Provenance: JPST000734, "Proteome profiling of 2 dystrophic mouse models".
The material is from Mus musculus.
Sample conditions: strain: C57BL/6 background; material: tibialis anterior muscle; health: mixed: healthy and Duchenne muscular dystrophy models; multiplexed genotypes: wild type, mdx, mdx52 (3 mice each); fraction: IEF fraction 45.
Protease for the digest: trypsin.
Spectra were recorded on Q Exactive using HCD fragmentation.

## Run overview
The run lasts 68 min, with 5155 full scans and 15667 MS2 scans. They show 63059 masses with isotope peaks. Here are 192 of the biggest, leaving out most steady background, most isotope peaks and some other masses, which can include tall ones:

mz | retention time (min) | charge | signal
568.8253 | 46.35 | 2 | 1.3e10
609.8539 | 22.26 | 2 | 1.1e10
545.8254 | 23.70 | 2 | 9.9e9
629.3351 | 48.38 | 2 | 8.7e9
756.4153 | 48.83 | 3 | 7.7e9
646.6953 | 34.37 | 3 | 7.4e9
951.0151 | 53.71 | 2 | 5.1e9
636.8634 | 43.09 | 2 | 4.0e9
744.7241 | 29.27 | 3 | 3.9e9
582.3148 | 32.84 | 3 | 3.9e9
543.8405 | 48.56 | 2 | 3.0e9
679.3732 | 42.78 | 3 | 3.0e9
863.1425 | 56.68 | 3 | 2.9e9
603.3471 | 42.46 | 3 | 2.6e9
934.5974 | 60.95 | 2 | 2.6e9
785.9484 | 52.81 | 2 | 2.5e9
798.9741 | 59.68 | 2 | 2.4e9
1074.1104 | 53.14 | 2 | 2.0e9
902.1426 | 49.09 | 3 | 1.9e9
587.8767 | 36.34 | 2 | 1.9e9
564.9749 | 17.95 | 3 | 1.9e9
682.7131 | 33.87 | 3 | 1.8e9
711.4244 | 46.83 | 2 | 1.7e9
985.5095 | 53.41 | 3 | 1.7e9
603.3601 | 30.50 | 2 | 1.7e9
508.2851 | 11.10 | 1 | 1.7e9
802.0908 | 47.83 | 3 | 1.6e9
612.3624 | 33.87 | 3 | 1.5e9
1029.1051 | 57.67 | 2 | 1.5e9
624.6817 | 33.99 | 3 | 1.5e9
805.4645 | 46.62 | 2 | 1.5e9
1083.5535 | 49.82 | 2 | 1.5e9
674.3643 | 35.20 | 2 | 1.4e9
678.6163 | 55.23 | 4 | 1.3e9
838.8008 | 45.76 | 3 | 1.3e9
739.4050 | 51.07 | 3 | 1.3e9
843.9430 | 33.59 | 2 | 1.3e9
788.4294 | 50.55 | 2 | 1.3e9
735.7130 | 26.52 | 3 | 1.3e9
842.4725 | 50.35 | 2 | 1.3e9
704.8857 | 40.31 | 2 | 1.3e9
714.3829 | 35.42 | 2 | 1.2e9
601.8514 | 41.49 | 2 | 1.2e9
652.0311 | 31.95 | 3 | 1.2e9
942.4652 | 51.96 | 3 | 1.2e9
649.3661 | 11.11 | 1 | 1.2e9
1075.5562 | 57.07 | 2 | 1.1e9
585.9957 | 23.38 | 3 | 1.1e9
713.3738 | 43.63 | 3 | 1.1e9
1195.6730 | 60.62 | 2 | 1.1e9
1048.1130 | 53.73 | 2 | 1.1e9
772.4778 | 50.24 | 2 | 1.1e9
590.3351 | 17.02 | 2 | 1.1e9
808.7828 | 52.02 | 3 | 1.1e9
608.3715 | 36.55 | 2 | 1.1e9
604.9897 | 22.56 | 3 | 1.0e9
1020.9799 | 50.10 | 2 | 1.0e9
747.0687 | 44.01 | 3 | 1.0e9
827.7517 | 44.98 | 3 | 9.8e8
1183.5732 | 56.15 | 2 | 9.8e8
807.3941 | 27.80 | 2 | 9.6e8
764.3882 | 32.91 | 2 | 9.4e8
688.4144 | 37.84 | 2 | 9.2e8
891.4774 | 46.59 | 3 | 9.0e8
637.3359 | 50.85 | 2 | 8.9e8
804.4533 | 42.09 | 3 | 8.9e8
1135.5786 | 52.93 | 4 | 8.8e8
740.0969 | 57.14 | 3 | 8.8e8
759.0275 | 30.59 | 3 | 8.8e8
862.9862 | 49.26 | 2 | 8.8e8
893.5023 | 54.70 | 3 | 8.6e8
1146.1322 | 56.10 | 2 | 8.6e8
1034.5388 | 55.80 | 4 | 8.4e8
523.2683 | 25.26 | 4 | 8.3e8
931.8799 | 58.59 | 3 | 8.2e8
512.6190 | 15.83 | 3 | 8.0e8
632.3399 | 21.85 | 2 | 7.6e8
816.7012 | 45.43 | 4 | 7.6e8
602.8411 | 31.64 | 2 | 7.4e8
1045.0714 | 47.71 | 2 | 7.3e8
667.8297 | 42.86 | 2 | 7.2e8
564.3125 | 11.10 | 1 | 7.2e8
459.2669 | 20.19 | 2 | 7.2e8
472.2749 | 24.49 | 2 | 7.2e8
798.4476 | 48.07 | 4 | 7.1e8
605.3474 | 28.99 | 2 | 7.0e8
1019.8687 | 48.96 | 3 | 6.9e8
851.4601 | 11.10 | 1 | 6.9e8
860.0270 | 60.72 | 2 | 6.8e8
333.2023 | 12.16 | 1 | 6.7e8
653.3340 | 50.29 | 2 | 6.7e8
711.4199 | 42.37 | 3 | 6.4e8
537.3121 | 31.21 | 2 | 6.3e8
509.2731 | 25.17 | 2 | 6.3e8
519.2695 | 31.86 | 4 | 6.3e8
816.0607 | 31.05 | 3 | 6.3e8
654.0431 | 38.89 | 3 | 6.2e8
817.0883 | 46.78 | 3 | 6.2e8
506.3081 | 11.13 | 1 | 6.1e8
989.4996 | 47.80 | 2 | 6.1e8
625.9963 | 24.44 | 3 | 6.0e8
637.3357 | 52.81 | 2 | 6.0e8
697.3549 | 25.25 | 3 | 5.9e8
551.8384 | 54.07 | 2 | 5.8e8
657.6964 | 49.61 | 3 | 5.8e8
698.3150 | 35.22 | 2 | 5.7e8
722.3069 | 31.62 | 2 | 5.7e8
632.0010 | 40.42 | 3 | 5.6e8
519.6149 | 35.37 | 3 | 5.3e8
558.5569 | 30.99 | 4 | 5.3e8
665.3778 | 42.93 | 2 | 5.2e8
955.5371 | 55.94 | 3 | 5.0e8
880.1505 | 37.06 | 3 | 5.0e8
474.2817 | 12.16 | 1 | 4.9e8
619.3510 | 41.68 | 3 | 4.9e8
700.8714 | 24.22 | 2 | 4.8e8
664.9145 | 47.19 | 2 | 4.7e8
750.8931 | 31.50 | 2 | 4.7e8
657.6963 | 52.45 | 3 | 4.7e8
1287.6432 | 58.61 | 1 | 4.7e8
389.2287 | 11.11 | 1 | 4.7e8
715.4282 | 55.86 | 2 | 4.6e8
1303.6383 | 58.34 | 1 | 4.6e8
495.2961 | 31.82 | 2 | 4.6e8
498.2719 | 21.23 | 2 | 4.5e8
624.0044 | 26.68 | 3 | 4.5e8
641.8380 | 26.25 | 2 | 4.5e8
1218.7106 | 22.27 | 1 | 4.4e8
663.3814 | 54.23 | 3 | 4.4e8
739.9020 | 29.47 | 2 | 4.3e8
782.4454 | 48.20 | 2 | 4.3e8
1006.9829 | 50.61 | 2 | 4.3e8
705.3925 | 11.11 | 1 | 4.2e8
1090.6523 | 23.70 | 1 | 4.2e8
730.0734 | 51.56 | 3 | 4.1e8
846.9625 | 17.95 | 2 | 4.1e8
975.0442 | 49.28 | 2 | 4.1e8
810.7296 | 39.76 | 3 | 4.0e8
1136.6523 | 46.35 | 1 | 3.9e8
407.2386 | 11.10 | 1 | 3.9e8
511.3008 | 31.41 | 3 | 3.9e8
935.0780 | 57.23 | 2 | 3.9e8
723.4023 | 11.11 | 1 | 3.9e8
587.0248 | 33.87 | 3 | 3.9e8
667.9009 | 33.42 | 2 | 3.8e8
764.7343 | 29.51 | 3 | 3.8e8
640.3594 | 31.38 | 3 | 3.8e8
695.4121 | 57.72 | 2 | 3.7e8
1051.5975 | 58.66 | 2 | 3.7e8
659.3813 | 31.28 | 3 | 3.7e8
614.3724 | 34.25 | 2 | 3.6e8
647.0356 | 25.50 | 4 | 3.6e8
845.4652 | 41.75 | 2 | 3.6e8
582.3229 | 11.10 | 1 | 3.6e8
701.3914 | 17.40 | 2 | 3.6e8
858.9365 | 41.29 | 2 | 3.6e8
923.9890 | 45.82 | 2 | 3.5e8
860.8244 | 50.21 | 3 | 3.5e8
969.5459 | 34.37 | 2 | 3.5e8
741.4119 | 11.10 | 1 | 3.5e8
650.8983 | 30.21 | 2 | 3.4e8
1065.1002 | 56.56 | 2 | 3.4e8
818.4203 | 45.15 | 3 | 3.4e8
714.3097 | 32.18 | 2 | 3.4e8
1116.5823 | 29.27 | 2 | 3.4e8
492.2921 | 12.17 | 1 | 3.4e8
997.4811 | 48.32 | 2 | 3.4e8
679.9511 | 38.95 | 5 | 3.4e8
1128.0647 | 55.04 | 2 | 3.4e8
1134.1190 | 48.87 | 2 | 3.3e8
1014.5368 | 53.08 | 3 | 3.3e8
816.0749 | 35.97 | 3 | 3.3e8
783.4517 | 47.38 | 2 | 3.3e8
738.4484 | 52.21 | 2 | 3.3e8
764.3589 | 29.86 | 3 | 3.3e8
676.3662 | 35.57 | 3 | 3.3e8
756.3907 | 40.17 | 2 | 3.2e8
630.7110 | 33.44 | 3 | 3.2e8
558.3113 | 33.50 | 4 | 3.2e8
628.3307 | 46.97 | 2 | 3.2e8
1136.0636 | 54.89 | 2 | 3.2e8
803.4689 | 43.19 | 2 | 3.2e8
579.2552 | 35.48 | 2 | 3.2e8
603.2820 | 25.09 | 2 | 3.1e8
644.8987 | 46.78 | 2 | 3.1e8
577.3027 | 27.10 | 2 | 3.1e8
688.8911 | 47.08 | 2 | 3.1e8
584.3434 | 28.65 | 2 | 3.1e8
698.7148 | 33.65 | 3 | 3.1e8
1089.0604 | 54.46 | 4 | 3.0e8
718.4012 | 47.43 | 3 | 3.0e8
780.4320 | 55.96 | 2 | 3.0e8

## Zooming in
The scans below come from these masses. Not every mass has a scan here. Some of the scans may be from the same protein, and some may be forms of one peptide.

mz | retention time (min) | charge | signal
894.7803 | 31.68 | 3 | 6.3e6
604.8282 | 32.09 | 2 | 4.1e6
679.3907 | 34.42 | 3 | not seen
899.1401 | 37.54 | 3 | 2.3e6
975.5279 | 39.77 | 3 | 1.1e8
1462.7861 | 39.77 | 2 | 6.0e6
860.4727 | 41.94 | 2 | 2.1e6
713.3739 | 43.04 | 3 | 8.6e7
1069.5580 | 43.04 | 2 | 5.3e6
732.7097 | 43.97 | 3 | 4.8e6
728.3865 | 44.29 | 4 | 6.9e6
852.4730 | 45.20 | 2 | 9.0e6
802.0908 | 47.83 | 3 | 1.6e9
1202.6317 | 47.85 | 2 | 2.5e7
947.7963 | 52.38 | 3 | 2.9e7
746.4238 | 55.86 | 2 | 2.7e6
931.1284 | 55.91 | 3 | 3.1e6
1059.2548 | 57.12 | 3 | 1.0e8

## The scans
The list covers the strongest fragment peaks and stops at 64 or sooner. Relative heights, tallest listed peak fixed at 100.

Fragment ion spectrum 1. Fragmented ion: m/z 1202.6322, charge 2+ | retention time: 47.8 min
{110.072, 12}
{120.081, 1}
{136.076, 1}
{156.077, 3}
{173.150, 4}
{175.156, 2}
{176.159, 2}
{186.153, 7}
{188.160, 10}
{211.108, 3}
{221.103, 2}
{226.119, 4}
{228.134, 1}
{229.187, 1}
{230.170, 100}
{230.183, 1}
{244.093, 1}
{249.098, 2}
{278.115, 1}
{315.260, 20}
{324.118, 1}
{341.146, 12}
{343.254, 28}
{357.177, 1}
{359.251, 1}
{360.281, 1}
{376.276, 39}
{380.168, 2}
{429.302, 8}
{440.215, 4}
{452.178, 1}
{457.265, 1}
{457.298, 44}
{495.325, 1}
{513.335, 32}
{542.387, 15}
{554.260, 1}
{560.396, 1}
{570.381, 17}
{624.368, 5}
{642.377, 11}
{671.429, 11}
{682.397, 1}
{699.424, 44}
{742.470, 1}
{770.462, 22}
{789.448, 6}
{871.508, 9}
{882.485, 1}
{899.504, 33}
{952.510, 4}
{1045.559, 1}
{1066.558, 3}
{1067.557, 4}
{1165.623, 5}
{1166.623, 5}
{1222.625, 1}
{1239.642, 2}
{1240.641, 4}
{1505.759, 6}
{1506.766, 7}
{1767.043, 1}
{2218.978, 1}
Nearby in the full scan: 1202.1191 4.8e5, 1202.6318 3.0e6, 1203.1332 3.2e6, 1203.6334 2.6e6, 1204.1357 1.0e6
Candidates:
1) (+229.16)-INLEAEPQDVNYFEHK(+229.16) [firm]
From: PDZ and LIM domain protein 3 (Pdlim3, A0A1B0GSX6)
Labelled peaks: imm(H) at 110.072 | imm(F) at 120.081 | imm(Y) at 136.076 | internal PQ at 226.119 | internal NL at 228.134 | intact tag at 230.170 | internal QD at 244.093 | internal NY at 278.115 | a1 at 315.260 | internal PQD at 341.146 | b1 at 343.254 | internal NLE at 357.177 | y1-NH3 at 359.251 | y1 at 376.276 | a2 at 429.302 | internal PQDV at 440.215 | b2 at 457.298 | y2-H2O at 495.325 | y2 at 513.335 | a3 at 542.387 | internal PQDVN at 554.260 | b3 at 570.381 | y3-H2O at 624.368 | y3 at 642.377 | a4 at 671.429 | b4-NH3 at 682.397 | b4 at 699.424 | a5 at 742.470 | b5 at 770.462 | y4 at 789.448 | a6 at 871.508 | b6-NH3 at 882.485 | b6 at 899.504 | y5 at 952.510 | y6 at 1066.558 | y7 at 1165.623 | y7 M+1 at 1166.623 | b9-NH3 at 1222.625 | b9 at 1239.642 | y10 at 1505.759 | y10 M+1 at 1506.766

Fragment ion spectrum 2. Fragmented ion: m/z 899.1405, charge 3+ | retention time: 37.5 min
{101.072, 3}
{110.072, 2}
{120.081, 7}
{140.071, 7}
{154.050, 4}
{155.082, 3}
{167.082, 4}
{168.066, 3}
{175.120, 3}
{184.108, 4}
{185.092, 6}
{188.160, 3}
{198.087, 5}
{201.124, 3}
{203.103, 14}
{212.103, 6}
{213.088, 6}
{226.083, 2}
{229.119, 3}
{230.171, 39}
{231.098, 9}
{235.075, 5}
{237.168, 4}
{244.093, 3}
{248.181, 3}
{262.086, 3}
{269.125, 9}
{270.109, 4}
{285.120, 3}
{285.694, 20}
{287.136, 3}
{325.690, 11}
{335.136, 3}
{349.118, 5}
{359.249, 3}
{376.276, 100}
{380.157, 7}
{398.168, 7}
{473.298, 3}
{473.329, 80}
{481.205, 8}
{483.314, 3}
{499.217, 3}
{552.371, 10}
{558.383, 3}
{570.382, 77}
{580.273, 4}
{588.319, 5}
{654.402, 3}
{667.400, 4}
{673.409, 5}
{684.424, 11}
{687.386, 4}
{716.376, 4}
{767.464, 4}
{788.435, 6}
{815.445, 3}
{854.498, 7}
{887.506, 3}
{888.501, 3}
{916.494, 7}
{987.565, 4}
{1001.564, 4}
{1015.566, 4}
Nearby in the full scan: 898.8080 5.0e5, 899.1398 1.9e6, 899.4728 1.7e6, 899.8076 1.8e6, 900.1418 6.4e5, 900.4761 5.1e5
Candidates:
1) TEGGATVTVK(+229.16)DDQVFSM(+15.99)NPPK(+229.16) [fair]
From: Myosin-4 (Myh4, Q5SX39), if the peptide is right
Labelled peaks: imm(Q) at 101.072 | imm(F) at 120.081 | internal NP-CO at 184.108 | internal TV at 201.124 | a2 at 203.103 | internal NP at 212.103 | b2-H2O at 213.088 | intact tag at 230.171 | b2 at 231.098 | internal SM(+15.99) at 235.075 | y2 2+ at 237.168 | internal DQ at 244.093 | internal M(+15.99)N at 262.086 | b3-H2O at 270.109 | y3 2+ at 285.694 | internal GGAT at 287.136 | internal SM(+15.99)N at 349.118 | y1-NH3 at 359.249 | y1 at 376.276 | b5-H2O at 398.168 | y2 at 473.329 | b6-H2O at 499.217 | y3-H2O at 552.371 | internal TVK(+229.16) at 558.383 | y3 at 570.382 | internal K(+229.16)DD at 588.319 | y4-NH3 at 667.400 | internal TVK(+229.16)D at 673.409 | y4 at 684.424 | internal VK(+229.16)DD at 687.386 | internal K(+229.16)DDQ at 716.376 | y5-CH4SO at 767.464 | y6-CH4SO at 854.498 | y7-CH4SO at 1001.564

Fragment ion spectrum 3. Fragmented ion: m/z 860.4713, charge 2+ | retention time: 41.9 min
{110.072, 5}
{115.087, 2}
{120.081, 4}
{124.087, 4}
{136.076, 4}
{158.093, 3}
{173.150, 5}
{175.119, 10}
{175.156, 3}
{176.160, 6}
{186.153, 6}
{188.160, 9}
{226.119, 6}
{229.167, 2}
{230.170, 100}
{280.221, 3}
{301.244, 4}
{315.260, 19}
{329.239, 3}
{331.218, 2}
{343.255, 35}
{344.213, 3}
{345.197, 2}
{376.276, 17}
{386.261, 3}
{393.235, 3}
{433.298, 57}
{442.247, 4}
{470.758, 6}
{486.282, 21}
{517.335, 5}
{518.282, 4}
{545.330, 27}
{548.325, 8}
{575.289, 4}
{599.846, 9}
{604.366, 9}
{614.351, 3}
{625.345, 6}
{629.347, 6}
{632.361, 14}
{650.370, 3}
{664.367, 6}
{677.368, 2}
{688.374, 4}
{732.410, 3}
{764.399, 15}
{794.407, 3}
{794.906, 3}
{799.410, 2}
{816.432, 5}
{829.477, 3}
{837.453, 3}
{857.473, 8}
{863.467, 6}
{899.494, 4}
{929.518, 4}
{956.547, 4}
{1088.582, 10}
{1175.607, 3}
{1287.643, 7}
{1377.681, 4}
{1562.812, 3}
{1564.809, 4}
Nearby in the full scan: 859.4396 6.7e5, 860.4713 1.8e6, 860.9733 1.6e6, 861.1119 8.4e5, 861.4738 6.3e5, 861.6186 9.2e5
Candidates:
1) (+229.16)-LW(+15.99)SPQVSEDGK(+229.16) [good]
From: PDZ and LIM domain protein 3 (Pdlim3, A0A1B0GSX6)
Labelled peaks: internal PQ at 226.119 | intact tag at 230.170 | a1 at 315.260 | b1 at 343.255 | y1 at 376.276 | y2 at 433.298 | a2 at 517.335 | b2 at 545.330 | y3 at 548.325 | a3 at 604.366 | b3-H2O at 614.351 | b3 at 632.361 | y4 at 677.368 | y5 at 764.399 | a5 at 829.477 | b5 at 857.473 | y6 at 863.467 | b6 at 956.547 | y8 at 1088.582 | y9 at 1175.607 | b9 at 1287.643 | y10 at 1377.681

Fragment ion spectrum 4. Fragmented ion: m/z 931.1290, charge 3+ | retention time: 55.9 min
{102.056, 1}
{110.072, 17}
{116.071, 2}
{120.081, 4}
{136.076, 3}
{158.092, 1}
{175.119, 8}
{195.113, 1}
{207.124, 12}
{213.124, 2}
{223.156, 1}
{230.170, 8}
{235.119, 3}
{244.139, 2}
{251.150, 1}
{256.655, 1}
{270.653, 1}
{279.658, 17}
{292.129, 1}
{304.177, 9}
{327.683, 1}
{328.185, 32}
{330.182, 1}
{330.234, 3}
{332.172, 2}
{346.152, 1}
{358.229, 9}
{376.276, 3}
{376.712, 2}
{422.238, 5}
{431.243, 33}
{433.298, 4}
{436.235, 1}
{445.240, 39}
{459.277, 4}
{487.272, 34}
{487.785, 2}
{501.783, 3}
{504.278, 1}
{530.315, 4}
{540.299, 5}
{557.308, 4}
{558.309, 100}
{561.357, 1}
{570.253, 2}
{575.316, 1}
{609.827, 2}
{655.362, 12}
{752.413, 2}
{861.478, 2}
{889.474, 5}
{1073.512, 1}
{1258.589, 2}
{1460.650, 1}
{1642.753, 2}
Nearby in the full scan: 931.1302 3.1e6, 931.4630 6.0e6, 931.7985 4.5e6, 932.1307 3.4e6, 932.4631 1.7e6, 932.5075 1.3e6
Candidates:
1) (+229.16)-QEAPPHIFS(-18.01)ISDNAYQFMLTDR [good]
From: Myosin-4 (Myh4, Q5SX39) (or a close relative)
Labelled peaks: imm(E) at 102.056 | imm(H) at 110.072 | imm(F) at 120.081 | imm(Y) at 136.076 | y1-NH3 at 158.092 | y1 at 175.119 | internal PP at 195.113 | internal PH-CO at 207.124 | internal HI-CO at 223.156 | intact tag at 230.170 | internal PH at 235.119 | internal HI at 251.150 | internal YQ at 292.129 | internal IFS(-18.01) at 330.182 | a1 at 330.234 | internal PPH at 332.172 | b1 at 358.229 | b6-H2O 2+ at 436.235 | b6 2+ at 445.240 | a2 at 459.277 | b2 at 487.272 | b7 2+ at 501.783 | y4 at 504.278 | a3 at 530.315 | b3-H2O at 540.299 | b3 at 558.309 | b8 2+ at 575.316 | b9 2+ at 609.827 | b4 at 655.362 | b5 at 752.413 | a6 at 861.478 | b6 at 889.474 | y8 at 1073.512 | y10 at 1258.589 | y12 at 1460.650 | y14 at 1642.753

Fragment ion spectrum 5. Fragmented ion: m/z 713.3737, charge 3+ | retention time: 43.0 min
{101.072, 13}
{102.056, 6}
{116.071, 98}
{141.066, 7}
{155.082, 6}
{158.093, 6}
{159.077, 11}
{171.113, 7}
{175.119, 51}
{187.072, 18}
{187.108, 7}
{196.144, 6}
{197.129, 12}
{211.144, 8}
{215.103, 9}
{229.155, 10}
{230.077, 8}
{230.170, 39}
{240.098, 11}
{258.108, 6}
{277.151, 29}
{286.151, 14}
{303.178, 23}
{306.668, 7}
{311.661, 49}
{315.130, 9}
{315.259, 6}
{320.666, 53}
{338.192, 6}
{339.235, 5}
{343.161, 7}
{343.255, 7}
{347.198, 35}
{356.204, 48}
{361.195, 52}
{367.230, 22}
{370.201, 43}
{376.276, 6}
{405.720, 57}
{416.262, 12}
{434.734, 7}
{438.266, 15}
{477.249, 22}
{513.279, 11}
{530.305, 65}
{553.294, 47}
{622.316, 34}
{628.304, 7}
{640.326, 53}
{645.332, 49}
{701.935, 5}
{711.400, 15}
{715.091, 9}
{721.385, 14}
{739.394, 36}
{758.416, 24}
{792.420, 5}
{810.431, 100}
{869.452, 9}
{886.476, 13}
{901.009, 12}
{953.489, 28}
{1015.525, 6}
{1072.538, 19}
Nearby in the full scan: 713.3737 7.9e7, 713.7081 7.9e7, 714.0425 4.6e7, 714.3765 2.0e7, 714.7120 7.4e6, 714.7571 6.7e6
Candidates:
1) (+229.16)-HADTVAELGEQIDNLQR [firm]
From: a variant or close relative of Myosin-4 (Myh4, Q5SX39)
Labelled peaks: imm(Q) at 101.072 | imm(E) at 102.056 | y1-NH3 at 158.093 | y1 at 175.119 | intact tag at 230.170 | b3 2+ at 277.151 | y2-NH3 at 286.151 | y2 at 303.178 | internal GEQ at 315.130 | a1 at 339.235 | internal IDN at 343.161 | b1 at 367.230 | y3 at 416.262 | y7-H2O 2+ at 434.734 | b2 at 438.266 | b7 2+ at 477.249 | y4-NH3 at 513.279 | y4 at 530.305 | b3 at 553.294 | y5-NH3 at 628.304 | y5 at 645.332 | y6 at 758.416 | y7-NH3 at 869.452 | y7 at 886.476 | b7 at 953.489 | y8 at 1015.525 | y9 at 1072.538

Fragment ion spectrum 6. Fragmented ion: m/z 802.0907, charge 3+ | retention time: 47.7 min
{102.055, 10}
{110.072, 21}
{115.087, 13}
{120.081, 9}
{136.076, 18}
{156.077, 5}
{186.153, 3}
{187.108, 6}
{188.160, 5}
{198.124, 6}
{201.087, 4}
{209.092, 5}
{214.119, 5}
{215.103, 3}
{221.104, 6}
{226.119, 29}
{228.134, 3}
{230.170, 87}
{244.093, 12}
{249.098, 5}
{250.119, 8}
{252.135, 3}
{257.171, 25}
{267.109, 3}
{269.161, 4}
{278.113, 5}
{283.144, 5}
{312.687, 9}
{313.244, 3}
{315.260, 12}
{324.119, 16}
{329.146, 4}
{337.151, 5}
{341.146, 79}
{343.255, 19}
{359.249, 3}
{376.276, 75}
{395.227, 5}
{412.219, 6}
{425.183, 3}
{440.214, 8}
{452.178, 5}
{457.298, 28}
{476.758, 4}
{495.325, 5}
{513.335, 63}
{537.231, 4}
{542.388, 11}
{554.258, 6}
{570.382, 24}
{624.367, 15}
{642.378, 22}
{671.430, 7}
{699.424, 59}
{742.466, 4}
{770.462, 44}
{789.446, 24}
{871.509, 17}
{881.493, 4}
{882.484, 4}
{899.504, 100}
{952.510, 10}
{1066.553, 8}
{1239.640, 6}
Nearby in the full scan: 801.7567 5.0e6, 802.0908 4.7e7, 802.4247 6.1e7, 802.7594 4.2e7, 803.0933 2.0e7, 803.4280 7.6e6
The same neutral mass as scan 1, in a different charge state and at about the same time. Shared peaks include that scan's b6, b9, y1, y2, y3, y4, y5 and y6.
Candidates:
1) (+229.16)-INLEAEPQDVNYFEHK(+229.16) [firm]
From: PDZ and LIM domain protein 3 (Pdlim3, A0A1B0GSX6)
Labelled peaks: imm(E) at 102.055 | imm(H) at 110.072 | imm(F) at 120.081 | imm(Y) at 136.076 | internal DV-CO at 187.108 | internal PQ-CO at 198.124 | internal EA at 201.087 | internal VN at 214.119 | internal DV at 215.103 | internal PQ at 226.119 | internal NL at 228.134 | intact tag at 230.170 | internal QD at 244.093 | internal EH-H2O at 249.098 | internal NY-CO at 250.119 | y2 2+ at 257.171 | internal EH at 267.109 | internal NY at 278.113 | y3-H2O 2+ at 312.687 | a1 at 315.260 | internal DVN at 329.146 | internal PQD at 341.146 | b1 at 343.255 | y1-NH3 at 359.249 | y1 at 376.276 | y4 2+ at 395.227 | internal NYF at 425.183 | internal PQDV at 440.214 | b2 at 457.298 | y5 2+ at 476.758 | y2-H2O at 495.325 | y2 at 513.335 | a3 at 542.388 | internal PQDVN at 554.258 | b3 at 570.382 | y3-H2O at 624.367 | y3 at 642.378 | a4 at 671.430 | b4 at 699.424 | a5 at 742.466 | b5 at 770.462 | y4 at 789.446 | a6 at 871.509 | b6-H2O at 881.493 | b6-NH3 at 882.484 | b6 at 899.504 | y5 at 952.510 | y6 at 1066.553 | b9 at 1239.640

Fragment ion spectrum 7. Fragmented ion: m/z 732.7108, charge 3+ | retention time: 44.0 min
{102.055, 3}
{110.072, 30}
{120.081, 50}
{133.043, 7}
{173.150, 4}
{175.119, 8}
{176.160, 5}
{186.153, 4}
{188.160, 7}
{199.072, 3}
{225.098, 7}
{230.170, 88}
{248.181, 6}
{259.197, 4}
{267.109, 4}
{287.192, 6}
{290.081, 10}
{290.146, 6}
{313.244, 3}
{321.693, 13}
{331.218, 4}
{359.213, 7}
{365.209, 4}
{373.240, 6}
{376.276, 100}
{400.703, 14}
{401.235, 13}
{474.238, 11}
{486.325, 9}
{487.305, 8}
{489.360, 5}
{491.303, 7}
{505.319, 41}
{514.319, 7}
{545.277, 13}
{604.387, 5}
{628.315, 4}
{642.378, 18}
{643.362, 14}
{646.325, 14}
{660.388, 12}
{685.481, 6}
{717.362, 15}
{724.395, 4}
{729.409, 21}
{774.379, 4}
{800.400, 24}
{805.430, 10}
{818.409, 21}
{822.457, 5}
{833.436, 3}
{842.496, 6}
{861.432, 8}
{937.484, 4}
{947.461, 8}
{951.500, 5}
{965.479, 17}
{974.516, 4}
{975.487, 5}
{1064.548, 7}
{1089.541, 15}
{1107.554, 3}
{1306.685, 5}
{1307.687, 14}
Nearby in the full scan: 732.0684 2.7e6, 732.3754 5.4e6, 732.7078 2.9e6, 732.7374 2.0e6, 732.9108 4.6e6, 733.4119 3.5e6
Candidates:
1) (+229.16)-QK(+229.16)EM(+15.99)DEAATAEERGR selected as M+1 [fair]
From: Eukaryotic translation initiation factor 4 gamma 1 (Eif4g1, Q6NZJ6), if the peptide is right
Labelled peaks: imm(E) at 102.055 | y1 at 175.119 | intact tag at 230.170 | y7-H2O 2+ at 400.703 | y10 2+ at 545.277 | y5-H2O at 628.315 | y5 at 646.325 | y6 at 717.362 | y7-H2O at 800.400 | y7 at 818.409 | y10 at 1089.541 | b7 at 1306.685 | b7 M+1 at 1307.687

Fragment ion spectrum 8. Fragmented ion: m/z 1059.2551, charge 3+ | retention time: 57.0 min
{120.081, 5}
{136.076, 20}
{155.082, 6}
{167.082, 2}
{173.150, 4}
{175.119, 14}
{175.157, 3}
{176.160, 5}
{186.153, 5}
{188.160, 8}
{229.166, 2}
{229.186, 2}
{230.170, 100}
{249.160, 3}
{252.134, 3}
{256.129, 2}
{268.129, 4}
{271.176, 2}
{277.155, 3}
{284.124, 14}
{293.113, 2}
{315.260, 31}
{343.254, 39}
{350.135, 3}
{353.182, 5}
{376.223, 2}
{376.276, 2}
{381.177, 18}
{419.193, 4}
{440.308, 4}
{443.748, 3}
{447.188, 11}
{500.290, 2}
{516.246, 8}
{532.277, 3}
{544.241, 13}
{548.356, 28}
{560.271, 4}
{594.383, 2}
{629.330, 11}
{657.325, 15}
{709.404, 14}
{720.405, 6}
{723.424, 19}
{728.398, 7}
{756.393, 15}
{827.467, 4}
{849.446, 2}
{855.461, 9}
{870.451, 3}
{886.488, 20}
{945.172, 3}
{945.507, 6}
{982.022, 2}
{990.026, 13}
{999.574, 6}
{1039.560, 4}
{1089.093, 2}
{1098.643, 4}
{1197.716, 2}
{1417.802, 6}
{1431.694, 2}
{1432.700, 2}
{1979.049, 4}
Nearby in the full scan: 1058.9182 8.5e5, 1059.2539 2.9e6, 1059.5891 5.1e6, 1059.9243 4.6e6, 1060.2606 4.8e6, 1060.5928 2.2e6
Candidates:
1) (+229.16)-LPPGEYIVVPSTFEPNK(+229.16)EGDFLLR [firm]
From: Calpain-1 catalytic subunit (Capn1, O35350)
Labelled peaks: imm(F) at 120.081 | imm(Y) at 136.076 | internal PG at 155.082 | y1 at 175.119 | intact tag at 230.170 | internal YI-CO at 249.160 | internal PPG at 252.134 | y2-NH3 at 271.176 | internal YI at 277.155 | internal PGE at 284.124 | internal EY at 293.113 | a1 at 315.260 | b1 at 343.254 | internal GEY at 350.135 | internal YIV at 376.223 | internal PPGE at 381.177 | b2 at 440.308 | internal PGEY at 447.188 | internal PPGEY at 544.241 | y4 at 548.356 | internal PGEYI at 560.271 | b4 at 594.383 | internal PPGEYI at 657.325 | y10 2+ at 709.404 | y6 at 720.405 | b5 at 723.424 | y7 at 849.446 | internal PNK(+229.16)EGD at 870.451 | b6 at 886.488 | y23 3+ at 945.172 | y23 3+ M+1 at 945.507 | y15 2+ at 990.026 | b7 at 999.574 | y16 2+ at 1039.560 | y17 2+ at 1089.093 | b8 at 1098.643 | b9 at 1197.716 | y10 at 1417.802 | y15 at 1979.049

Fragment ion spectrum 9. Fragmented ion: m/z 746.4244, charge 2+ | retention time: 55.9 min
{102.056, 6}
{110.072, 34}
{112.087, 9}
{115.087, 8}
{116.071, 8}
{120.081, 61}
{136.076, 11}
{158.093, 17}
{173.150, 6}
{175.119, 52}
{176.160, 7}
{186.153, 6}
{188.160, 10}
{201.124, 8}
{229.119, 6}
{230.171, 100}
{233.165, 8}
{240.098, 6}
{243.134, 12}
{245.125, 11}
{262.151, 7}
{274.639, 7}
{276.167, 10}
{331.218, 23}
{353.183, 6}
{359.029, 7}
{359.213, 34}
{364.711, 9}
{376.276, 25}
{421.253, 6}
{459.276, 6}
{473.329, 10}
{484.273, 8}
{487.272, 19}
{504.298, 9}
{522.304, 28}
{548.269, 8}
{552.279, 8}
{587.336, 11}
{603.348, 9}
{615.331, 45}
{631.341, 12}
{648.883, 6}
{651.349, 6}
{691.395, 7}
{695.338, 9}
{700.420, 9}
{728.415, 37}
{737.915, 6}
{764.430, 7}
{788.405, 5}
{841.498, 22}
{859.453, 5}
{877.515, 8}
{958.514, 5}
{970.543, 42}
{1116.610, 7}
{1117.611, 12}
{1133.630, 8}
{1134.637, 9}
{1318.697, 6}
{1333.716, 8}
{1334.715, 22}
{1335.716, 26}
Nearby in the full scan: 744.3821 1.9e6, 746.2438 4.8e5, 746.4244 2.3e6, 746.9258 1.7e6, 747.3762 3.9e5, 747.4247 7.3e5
Candidates:
1) (+229.16)-EQQLLEFLSR [firm]
From: Tetratricopeptide repeat protein 5 (Ttc5, Q99LG4)
Labelled peaks: imm(E) at 102.056 | imm(R-NH3) at 112.087 | imm(F) at 120.081 | y1-NH3 at 158.093 | y1 at 175.119 | internal LS at 201.124 | intact tag at 230.171 | internal LE at 243.134 | y2-NH3 at 245.125 | y2 at 262.151 | a1 at 331.218 | b1 at 359.213 | a2 at 459.276 | internal QLLE at 484.273 | b2 at 487.272 | y4-H2O at 504.298 | y4 at 522.304 | a3 at 587.336 | b3 at 615.331 | y5 at 651.349 | a4 at 700.420 | b4 at 728.415 | parent-NH3 2+ at 737.915 | y6 at 764.430 | b5 at 841.498 | y7 at 877.515 | b6 at 970.543 | y9-NH3 at 1116.610 | b7 at 1117.611 | y9 at 1133.630 | y9 M+1 at 1134.637
Likely also present: (+229.16)-M(+15.99)NGFIDQIDGIVHFETR/3 at m/z 746.38, with y2 at 276.167 | b3 at 548.269 | y4 at 552.279 | b4 at 695.338 | y6 at 788.405 | y8 at 958.514

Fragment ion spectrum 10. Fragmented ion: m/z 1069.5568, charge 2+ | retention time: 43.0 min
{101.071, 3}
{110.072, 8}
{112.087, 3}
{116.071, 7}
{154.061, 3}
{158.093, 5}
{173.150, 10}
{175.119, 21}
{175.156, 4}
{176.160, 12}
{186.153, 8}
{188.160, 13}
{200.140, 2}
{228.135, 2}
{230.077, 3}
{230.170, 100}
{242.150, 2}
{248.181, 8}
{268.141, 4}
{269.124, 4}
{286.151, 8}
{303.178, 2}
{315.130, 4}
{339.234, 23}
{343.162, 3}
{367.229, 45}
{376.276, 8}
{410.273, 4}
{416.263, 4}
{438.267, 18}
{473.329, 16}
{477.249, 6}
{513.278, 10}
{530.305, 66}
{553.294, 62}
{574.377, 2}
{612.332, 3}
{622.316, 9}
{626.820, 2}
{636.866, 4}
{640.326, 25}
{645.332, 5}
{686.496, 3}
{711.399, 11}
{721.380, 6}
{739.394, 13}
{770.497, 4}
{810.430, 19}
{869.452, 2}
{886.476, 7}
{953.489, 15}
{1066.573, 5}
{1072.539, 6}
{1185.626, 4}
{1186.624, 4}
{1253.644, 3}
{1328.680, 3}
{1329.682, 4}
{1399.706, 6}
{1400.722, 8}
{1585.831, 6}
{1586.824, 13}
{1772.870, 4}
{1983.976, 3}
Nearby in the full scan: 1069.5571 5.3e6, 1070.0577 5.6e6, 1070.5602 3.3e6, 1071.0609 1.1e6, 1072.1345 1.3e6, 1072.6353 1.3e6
The same neutral mass as scan 5, in a different charge state and at about the same time. The peaks in common include scan 5's b7, y1, y2, y3, y4, y5, y7 and y9.
Candidates:
1) (+229.16)-HADTVAELGEQIDNLQR [firm]
From: a variant or close relative of Myosin-4 (Myh4, Q5SX39)
Labelled peaks: imm(Q) at 101.071 | imm(H) at 110.072 | imm(R-NH3) at 112.087 | y1-NH3 at 158.093 | y1 at 175.119 | internal NL-CO at 200.140 | internal NL at 228.135 | internal DN at 230.077 | intact tag at 230.170 | internal QI at 242.150 | y2-NH3 at 286.151 | y2 at 303.178 | internal GEQ at 315.130 | a1 at 339.234 | internal IDN at 343.162 | b1 at 367.229 | a2 at 410.273 | y3 at 416.263 | b2 at 438.267 | y4-NH3 at 513.278 | y4 at 530.305 | b3 at 553.294 | b10 2+ at 626.820 | y5 at 645.332 | y7-NH3 at 869.452 | y7 at 886.476 | b7 at 953.489 | b8 at 1066.573 | y9 at 1072.539 | y10 at 1185.626 | y10 M+1 at 1186.624 | y14 at 1585.831

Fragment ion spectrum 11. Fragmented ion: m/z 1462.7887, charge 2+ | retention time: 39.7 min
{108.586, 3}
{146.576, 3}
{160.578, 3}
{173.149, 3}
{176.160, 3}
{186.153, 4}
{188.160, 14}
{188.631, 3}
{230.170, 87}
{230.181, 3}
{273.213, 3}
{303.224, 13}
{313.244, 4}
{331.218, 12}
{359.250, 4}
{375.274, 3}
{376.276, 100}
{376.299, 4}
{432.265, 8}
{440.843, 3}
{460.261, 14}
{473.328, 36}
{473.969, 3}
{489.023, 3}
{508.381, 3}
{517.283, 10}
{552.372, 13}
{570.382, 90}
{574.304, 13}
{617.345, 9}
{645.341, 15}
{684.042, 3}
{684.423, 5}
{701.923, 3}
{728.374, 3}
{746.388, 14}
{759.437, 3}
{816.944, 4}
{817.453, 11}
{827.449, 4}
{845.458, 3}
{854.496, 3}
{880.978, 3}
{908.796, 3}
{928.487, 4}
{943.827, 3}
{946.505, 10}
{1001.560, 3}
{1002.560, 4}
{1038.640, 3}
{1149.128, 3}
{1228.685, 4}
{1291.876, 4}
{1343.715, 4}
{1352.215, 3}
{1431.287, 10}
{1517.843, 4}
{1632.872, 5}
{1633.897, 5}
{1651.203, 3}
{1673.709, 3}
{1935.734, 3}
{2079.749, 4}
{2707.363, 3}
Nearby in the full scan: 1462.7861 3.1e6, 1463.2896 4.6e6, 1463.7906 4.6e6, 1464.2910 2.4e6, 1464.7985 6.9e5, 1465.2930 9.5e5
Candidates:
1) (+229.16)-TEGGATVTVK(+229.16)DDQVFSM(+15.99)NPPK(+229.16) [firm]
From: Myosin-4 (Myh4, Q5SX39)
Labelled peaks: intact tag at 230.170 | a1 at 303.224 | b1 at 331.218 | y1-NH3 at 359.250 | y1 at 376.276 | a2 at 432.265 | b2 at 460.261 | y2 at 473.328 | b3 at 517.283 | y3-H2O at 552.372 | y3 at 570.382 | b4 at 574.304 | a5 at 617.345 | b5 at 645.341 | y4 at 684.423 | b10 2+ at 701.923 | b6-H2O at 728.374 | b6 at 746.388 | b11 2+ at 759.437 | b12 2+ at 816.944 | b7-H2O at 827.449 | b7 at 845.458 | y6-CH4SO at 854.496 | b13 2+ at 880.978 | b8-H2O at 928.487 | b8 at 946.505 | y7-CH4SO at 1001.560 | y9-CH4SO at 1228.685 | y10-CH4SO at 1343.715 | b11 at 1517.843 | b12 at 1632.872

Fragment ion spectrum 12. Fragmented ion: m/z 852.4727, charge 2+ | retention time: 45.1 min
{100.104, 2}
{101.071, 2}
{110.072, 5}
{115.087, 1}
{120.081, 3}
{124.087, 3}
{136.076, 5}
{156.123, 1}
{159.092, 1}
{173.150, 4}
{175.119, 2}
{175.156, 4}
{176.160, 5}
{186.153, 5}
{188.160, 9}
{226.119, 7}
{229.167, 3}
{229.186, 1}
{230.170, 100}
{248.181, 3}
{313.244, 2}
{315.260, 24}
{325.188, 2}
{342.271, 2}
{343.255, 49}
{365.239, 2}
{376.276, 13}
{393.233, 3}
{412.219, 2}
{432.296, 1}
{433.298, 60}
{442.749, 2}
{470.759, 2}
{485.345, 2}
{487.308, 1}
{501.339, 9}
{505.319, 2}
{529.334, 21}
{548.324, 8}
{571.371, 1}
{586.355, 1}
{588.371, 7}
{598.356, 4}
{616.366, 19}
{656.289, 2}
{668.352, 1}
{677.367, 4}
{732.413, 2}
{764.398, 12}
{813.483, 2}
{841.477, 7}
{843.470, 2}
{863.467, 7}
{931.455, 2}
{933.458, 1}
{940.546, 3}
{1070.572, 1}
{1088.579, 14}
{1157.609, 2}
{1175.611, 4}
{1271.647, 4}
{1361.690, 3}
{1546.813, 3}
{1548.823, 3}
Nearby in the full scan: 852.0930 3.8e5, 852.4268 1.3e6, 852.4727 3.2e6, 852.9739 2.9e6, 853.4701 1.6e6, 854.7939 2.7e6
Relative to scan 3, this peptide measures about 16.00 Da lighter. Recurring here: that scan's y1, y2, y3, y4, y5, y6, y8 and y9. Moved by the same mass: that scan's b2 to 529.334, b3 to 616.366, b5 to 841.477, b6 to 940.546, b9 to 1271.647.
Candidates:
1) (+229.16)-LWSPQVSEDGK(+229.16) [firm]
From: PDZ and LIM domain protein 3 (Pdlim3, A0A1B0GSX6)
Labelled peaks: imm(Q) at 101.071 | imm(W) at 159.092 | internal PQ at 226.119 | intact tag at 230.170 | a1 at 315.260 | internal PQV at 325.188 | b1 at 343.255 | y1 at 376.276 | internal SPQV at 412.219 | y2 at 433.298 | a2 at 501.339 | b2 at 529.334 | y3 at 548.324 | a3 at 588.371 | b3-H2O at 598.356 | b3 at 616.366 | internal PQVSED at 656.289 | y4 at 677.367 | y5 at 764.398 | a5 at 813.483 | b5 at 841.477 | parent-H2O 2+ at 843.470 | y6 at 863.467 | b6 at 940.546 | y8-H2O at 1070.572 | y8 at 1088.579 | y9-H2O at 1157.609 | y9 at 1175.611 | b9 at 1271.647 | y10 at 1361.690

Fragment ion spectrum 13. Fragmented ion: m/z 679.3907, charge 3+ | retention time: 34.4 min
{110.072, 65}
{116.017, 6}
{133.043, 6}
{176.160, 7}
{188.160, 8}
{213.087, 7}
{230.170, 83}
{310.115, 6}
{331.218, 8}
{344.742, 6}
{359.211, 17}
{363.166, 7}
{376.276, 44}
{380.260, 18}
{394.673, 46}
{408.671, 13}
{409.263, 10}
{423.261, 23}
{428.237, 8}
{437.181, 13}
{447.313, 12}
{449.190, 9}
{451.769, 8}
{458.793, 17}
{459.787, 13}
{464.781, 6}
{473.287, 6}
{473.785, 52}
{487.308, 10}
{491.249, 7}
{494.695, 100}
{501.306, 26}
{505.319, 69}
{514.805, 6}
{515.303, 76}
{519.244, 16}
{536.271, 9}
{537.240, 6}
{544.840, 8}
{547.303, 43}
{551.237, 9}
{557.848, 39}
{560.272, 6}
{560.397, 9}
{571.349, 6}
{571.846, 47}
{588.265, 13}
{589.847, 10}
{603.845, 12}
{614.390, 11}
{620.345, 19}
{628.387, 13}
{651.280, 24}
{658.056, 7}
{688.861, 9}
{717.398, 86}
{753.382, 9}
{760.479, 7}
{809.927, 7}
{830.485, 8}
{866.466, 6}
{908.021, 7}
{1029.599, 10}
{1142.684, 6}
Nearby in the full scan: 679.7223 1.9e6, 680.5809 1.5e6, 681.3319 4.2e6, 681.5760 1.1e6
Candidates:
1) (+229.16)-EK(+229.16)ETM(+15.99)IIPDEK(+229.16) [firm]
From: Mimecan (Ogn, Q62000)
Labelled peaks: intact tag at 230.170 | a1 at 331.218 | b1 at 359.211 | y1 at 376.276 | b3 2+ at 423.261 | b4-H2O 2+ at 464.781 | b4 2+ at 473.785 | y2-H2O at 487.308 | y2 at 505.319 | b5 2+ at 547.303 | b6 2+ at 603.845 | y3 at 620.345 | parent-CH4SO 3+ at 658.056 | y4 at 717.398 | y5 at 830.485 | b5-CH4SO at 1029.599 | b6-CH4SO at 1142.684

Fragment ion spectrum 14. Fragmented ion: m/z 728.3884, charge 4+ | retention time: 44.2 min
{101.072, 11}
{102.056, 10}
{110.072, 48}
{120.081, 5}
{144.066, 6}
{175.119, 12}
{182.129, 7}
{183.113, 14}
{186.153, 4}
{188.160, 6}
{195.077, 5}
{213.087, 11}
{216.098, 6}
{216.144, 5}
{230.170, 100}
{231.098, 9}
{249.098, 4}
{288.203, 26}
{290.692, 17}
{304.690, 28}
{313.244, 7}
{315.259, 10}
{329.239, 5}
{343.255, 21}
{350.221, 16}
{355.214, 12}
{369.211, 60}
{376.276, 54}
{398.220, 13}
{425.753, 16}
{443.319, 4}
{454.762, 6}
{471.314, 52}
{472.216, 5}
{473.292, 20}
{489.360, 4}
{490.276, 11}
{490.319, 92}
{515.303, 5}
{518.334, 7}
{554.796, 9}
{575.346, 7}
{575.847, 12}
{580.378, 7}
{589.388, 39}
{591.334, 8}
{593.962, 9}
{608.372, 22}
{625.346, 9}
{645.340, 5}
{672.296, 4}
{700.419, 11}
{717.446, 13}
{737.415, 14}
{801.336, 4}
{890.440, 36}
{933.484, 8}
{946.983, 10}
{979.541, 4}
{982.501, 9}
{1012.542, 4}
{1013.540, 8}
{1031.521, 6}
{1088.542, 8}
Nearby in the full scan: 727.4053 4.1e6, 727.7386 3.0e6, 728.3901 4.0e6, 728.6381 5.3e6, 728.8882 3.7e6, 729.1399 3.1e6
Candidates: unknown

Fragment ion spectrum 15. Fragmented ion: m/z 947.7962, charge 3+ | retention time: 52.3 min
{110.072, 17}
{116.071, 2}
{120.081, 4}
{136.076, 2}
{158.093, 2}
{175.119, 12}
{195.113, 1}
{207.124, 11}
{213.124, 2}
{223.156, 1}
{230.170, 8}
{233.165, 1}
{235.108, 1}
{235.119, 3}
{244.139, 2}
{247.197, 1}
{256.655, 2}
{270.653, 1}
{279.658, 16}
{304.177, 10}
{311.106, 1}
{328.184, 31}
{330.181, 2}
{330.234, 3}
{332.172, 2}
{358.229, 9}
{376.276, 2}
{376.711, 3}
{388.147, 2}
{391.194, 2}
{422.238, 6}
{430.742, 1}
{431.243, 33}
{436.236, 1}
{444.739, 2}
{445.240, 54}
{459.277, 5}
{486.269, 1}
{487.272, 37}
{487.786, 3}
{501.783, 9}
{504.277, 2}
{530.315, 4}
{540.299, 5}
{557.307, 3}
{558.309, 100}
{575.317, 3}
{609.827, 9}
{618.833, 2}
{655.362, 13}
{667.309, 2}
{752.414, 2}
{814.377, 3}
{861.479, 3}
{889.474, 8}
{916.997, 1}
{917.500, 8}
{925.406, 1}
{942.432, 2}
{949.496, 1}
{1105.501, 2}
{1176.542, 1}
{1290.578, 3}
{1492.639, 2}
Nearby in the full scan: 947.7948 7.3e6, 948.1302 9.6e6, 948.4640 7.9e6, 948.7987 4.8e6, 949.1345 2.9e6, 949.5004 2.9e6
Compared with scan 4, this peptide measures about 50.00 Da heavier. Recurring here: that scan's b4, b5, b6, b6 2+, b7 2+, b8 2+, y1 and y4.
Candidates:
1) (+229.16)-QEAPPHIFSISDNAYQFM(+31.99)LTDR [good]
From: Myosin-4 (Myh4, Q5SX39) (or a close relative)
Labelled peaks: imm(H) at 110.072 | imm(F) at 120.081 | imm(Y) at 136.076 | y1-NH3 at 158.093 | y1 at 175.119 | internal PP at 195.113 | internal PH-CO at 207.124 | intact tag at 230.170 | internal FS at 235.108 | internal PH at 235.119 | internal FM(+31.99) at 311.106 | a1 at 330.234 | internal PPH at 332.172 | b1 at 358.229 | internal SDNA at 388.147 | y3 at 391.194 | b6-H2O 2+ at 436.236 | b6 2+ at 445.240 | a2 at 459.277 | y4-H2O at 486.269 | b2 at 487.272 | b7 2+ at 501.783 | y4 at 504.277 | a3 at 530.315 | b3-H2O at 540.299 | b3 at 558.309 | b8 2+ at 575.317 | b9-H2O 2+ at 609.827 | b9 2+ at 618.833 | b4 at 655.362 | y5 at 667.309 | b5 at 752.414 | y6 at 814.377 | a6 at 861.479 | b6 at 889.474 | y7-NH3 at 925.406 | y7 at 942.432 | y8 at 1105.501 | y9 at 1176.542 | y10 at 1290.578 | y12 at 1492.639

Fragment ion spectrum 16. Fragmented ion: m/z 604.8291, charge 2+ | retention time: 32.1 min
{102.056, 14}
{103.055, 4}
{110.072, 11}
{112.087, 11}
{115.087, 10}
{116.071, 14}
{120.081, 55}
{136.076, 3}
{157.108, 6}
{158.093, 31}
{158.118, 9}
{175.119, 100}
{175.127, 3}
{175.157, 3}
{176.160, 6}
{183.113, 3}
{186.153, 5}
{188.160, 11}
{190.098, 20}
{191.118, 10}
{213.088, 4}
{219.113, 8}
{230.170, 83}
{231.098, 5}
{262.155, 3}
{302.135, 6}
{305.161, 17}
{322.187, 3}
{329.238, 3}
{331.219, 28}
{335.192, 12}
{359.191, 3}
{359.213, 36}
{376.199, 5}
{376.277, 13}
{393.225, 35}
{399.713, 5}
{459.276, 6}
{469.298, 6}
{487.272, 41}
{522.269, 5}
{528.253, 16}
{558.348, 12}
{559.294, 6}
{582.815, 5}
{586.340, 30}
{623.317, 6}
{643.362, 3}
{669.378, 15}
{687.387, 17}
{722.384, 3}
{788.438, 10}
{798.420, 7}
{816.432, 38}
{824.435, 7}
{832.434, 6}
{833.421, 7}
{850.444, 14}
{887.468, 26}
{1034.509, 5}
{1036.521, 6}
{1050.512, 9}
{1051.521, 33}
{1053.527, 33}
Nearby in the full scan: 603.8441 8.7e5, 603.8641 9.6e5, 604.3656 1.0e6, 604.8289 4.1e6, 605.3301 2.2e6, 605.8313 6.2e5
Candidates:
1) (+229.16)-EQVTEAFR [firm]
From: Kinase (Itpkb, B2RXC2)
Labelled peaks: imm(E) at 102.056 | imm(R-NH3) at 112.087 | imm(F) at 120.081 | y1-H2O at 157.108 | y1-NH3 at 158.093 | y1 at 175.119 | internal AF-CO at 191.118 | internal TE-H2O at 213.088 | internal AF at 219.113 | intact tag at 230.170 | internal TE at 231.098 | internal TEA at 302.135 | y2-NH3 at 305.161 | y2 at 322.187 | a1 at 331.219 | b1 at 359.213 | y3-NH3 at 376.199 | y3 at 393.225 | a2 at 459.276 | b2 at 487.272 | y4 at 522.269 | a3 at 558.348 | b3 at 586.340 | y5 at 623.317 | b4-H2O at 669.378 | b4 at 687.387 | y6 at 722.384 | a5 at 788.438 | b5-H2O at 798.420 | b5 at 816.432 | y7-H2O at 832.434 | y7-NH3 at 833.421 | y7 at 850.444 | b6 at 887.468

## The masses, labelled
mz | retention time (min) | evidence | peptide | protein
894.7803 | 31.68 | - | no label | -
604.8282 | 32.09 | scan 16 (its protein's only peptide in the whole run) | (+229.16)-EQVTEAFR | Itpkb (rests on one peptide)
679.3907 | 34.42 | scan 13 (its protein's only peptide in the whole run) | (+229.16)-EK(+229.16)ETM(+15.99)IIPDEK(+229.16) | Ogn (rests on one peptide)
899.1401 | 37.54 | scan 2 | TEGGATVTVK(+229.16)DDQVFSM(+15.99)NPPK(+229.16) (uncertain) | Myh4, if the peptide is right
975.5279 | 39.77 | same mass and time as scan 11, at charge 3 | (+229.16)-TEGGATVTVK(+229.16)DDQVFSM(+15.99)NPPK(+229.16) | Myh4
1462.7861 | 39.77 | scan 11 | (+229.16)-TEGGATVTVK(+229.16)DDQVFSM(+15.99)NPPK(+229.16) | Myh4
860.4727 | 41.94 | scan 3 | (+229.16)-LW(+15.99)SPQVSEDGK(+229.16) | Pdlim3
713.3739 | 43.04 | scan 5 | (+229.16)-HADTVAELGEQIDNLQR | a variant or close relative of Myh4
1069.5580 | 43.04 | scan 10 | (+229.16)-HADTVAELGEQIDNLQR | a variant or close relative of Myh4
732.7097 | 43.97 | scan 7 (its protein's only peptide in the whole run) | (+229.16)-QK(+229.16)EM(+15.99)DEAATAEERGR selected as M+1 (uncertain) | Eif4g1, if the peptide is right (rests on one peptide)
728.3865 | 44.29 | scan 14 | no label | -
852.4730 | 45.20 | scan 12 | (+229.16)-LWSPQVSEDGK(+229.16) | Pdlim3
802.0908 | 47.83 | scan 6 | (+229.16)-INLEAEPQDVNYFEHK(+229.16) | Pdlim3
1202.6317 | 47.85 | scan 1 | (+229.16)-INLEAEPQDVNYFEHK(+229.16) | Pdlim3
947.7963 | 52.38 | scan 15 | (+229.16)-QEAPPHIFSISDNAYQFM(+31.99)LTDR | Myh4 (or a close relative)
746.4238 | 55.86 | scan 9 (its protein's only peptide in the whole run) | (+229.16)-EQQLLEFLSR | Ttc5 (rests on one peptide)
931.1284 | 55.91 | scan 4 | (+229.16)-QEAPPHIFS(-18.01)ISDNAYQFMLTDR | Myh4 (or a close relative)
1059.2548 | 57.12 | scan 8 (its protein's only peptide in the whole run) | (+229.16)-LPPGEYIVVPSTFEPNK(+229.16)EGDFLLR | Capn1 (rests on one peptide)

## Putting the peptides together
- Scans 1, 3, 6 and 12: 2 peptides of PDZ and LIM domain protein 3 (Pdlim3, A0A1B0GSX6). These scans cover residues 87-97 and 103-118 of its 364 residues.
- Scans 4, 5, 10, 11 and 15: 3 peptides of Myosin-4 (Myh4, Q5SX39) or of its close relatives. Scan 2 may belong here too.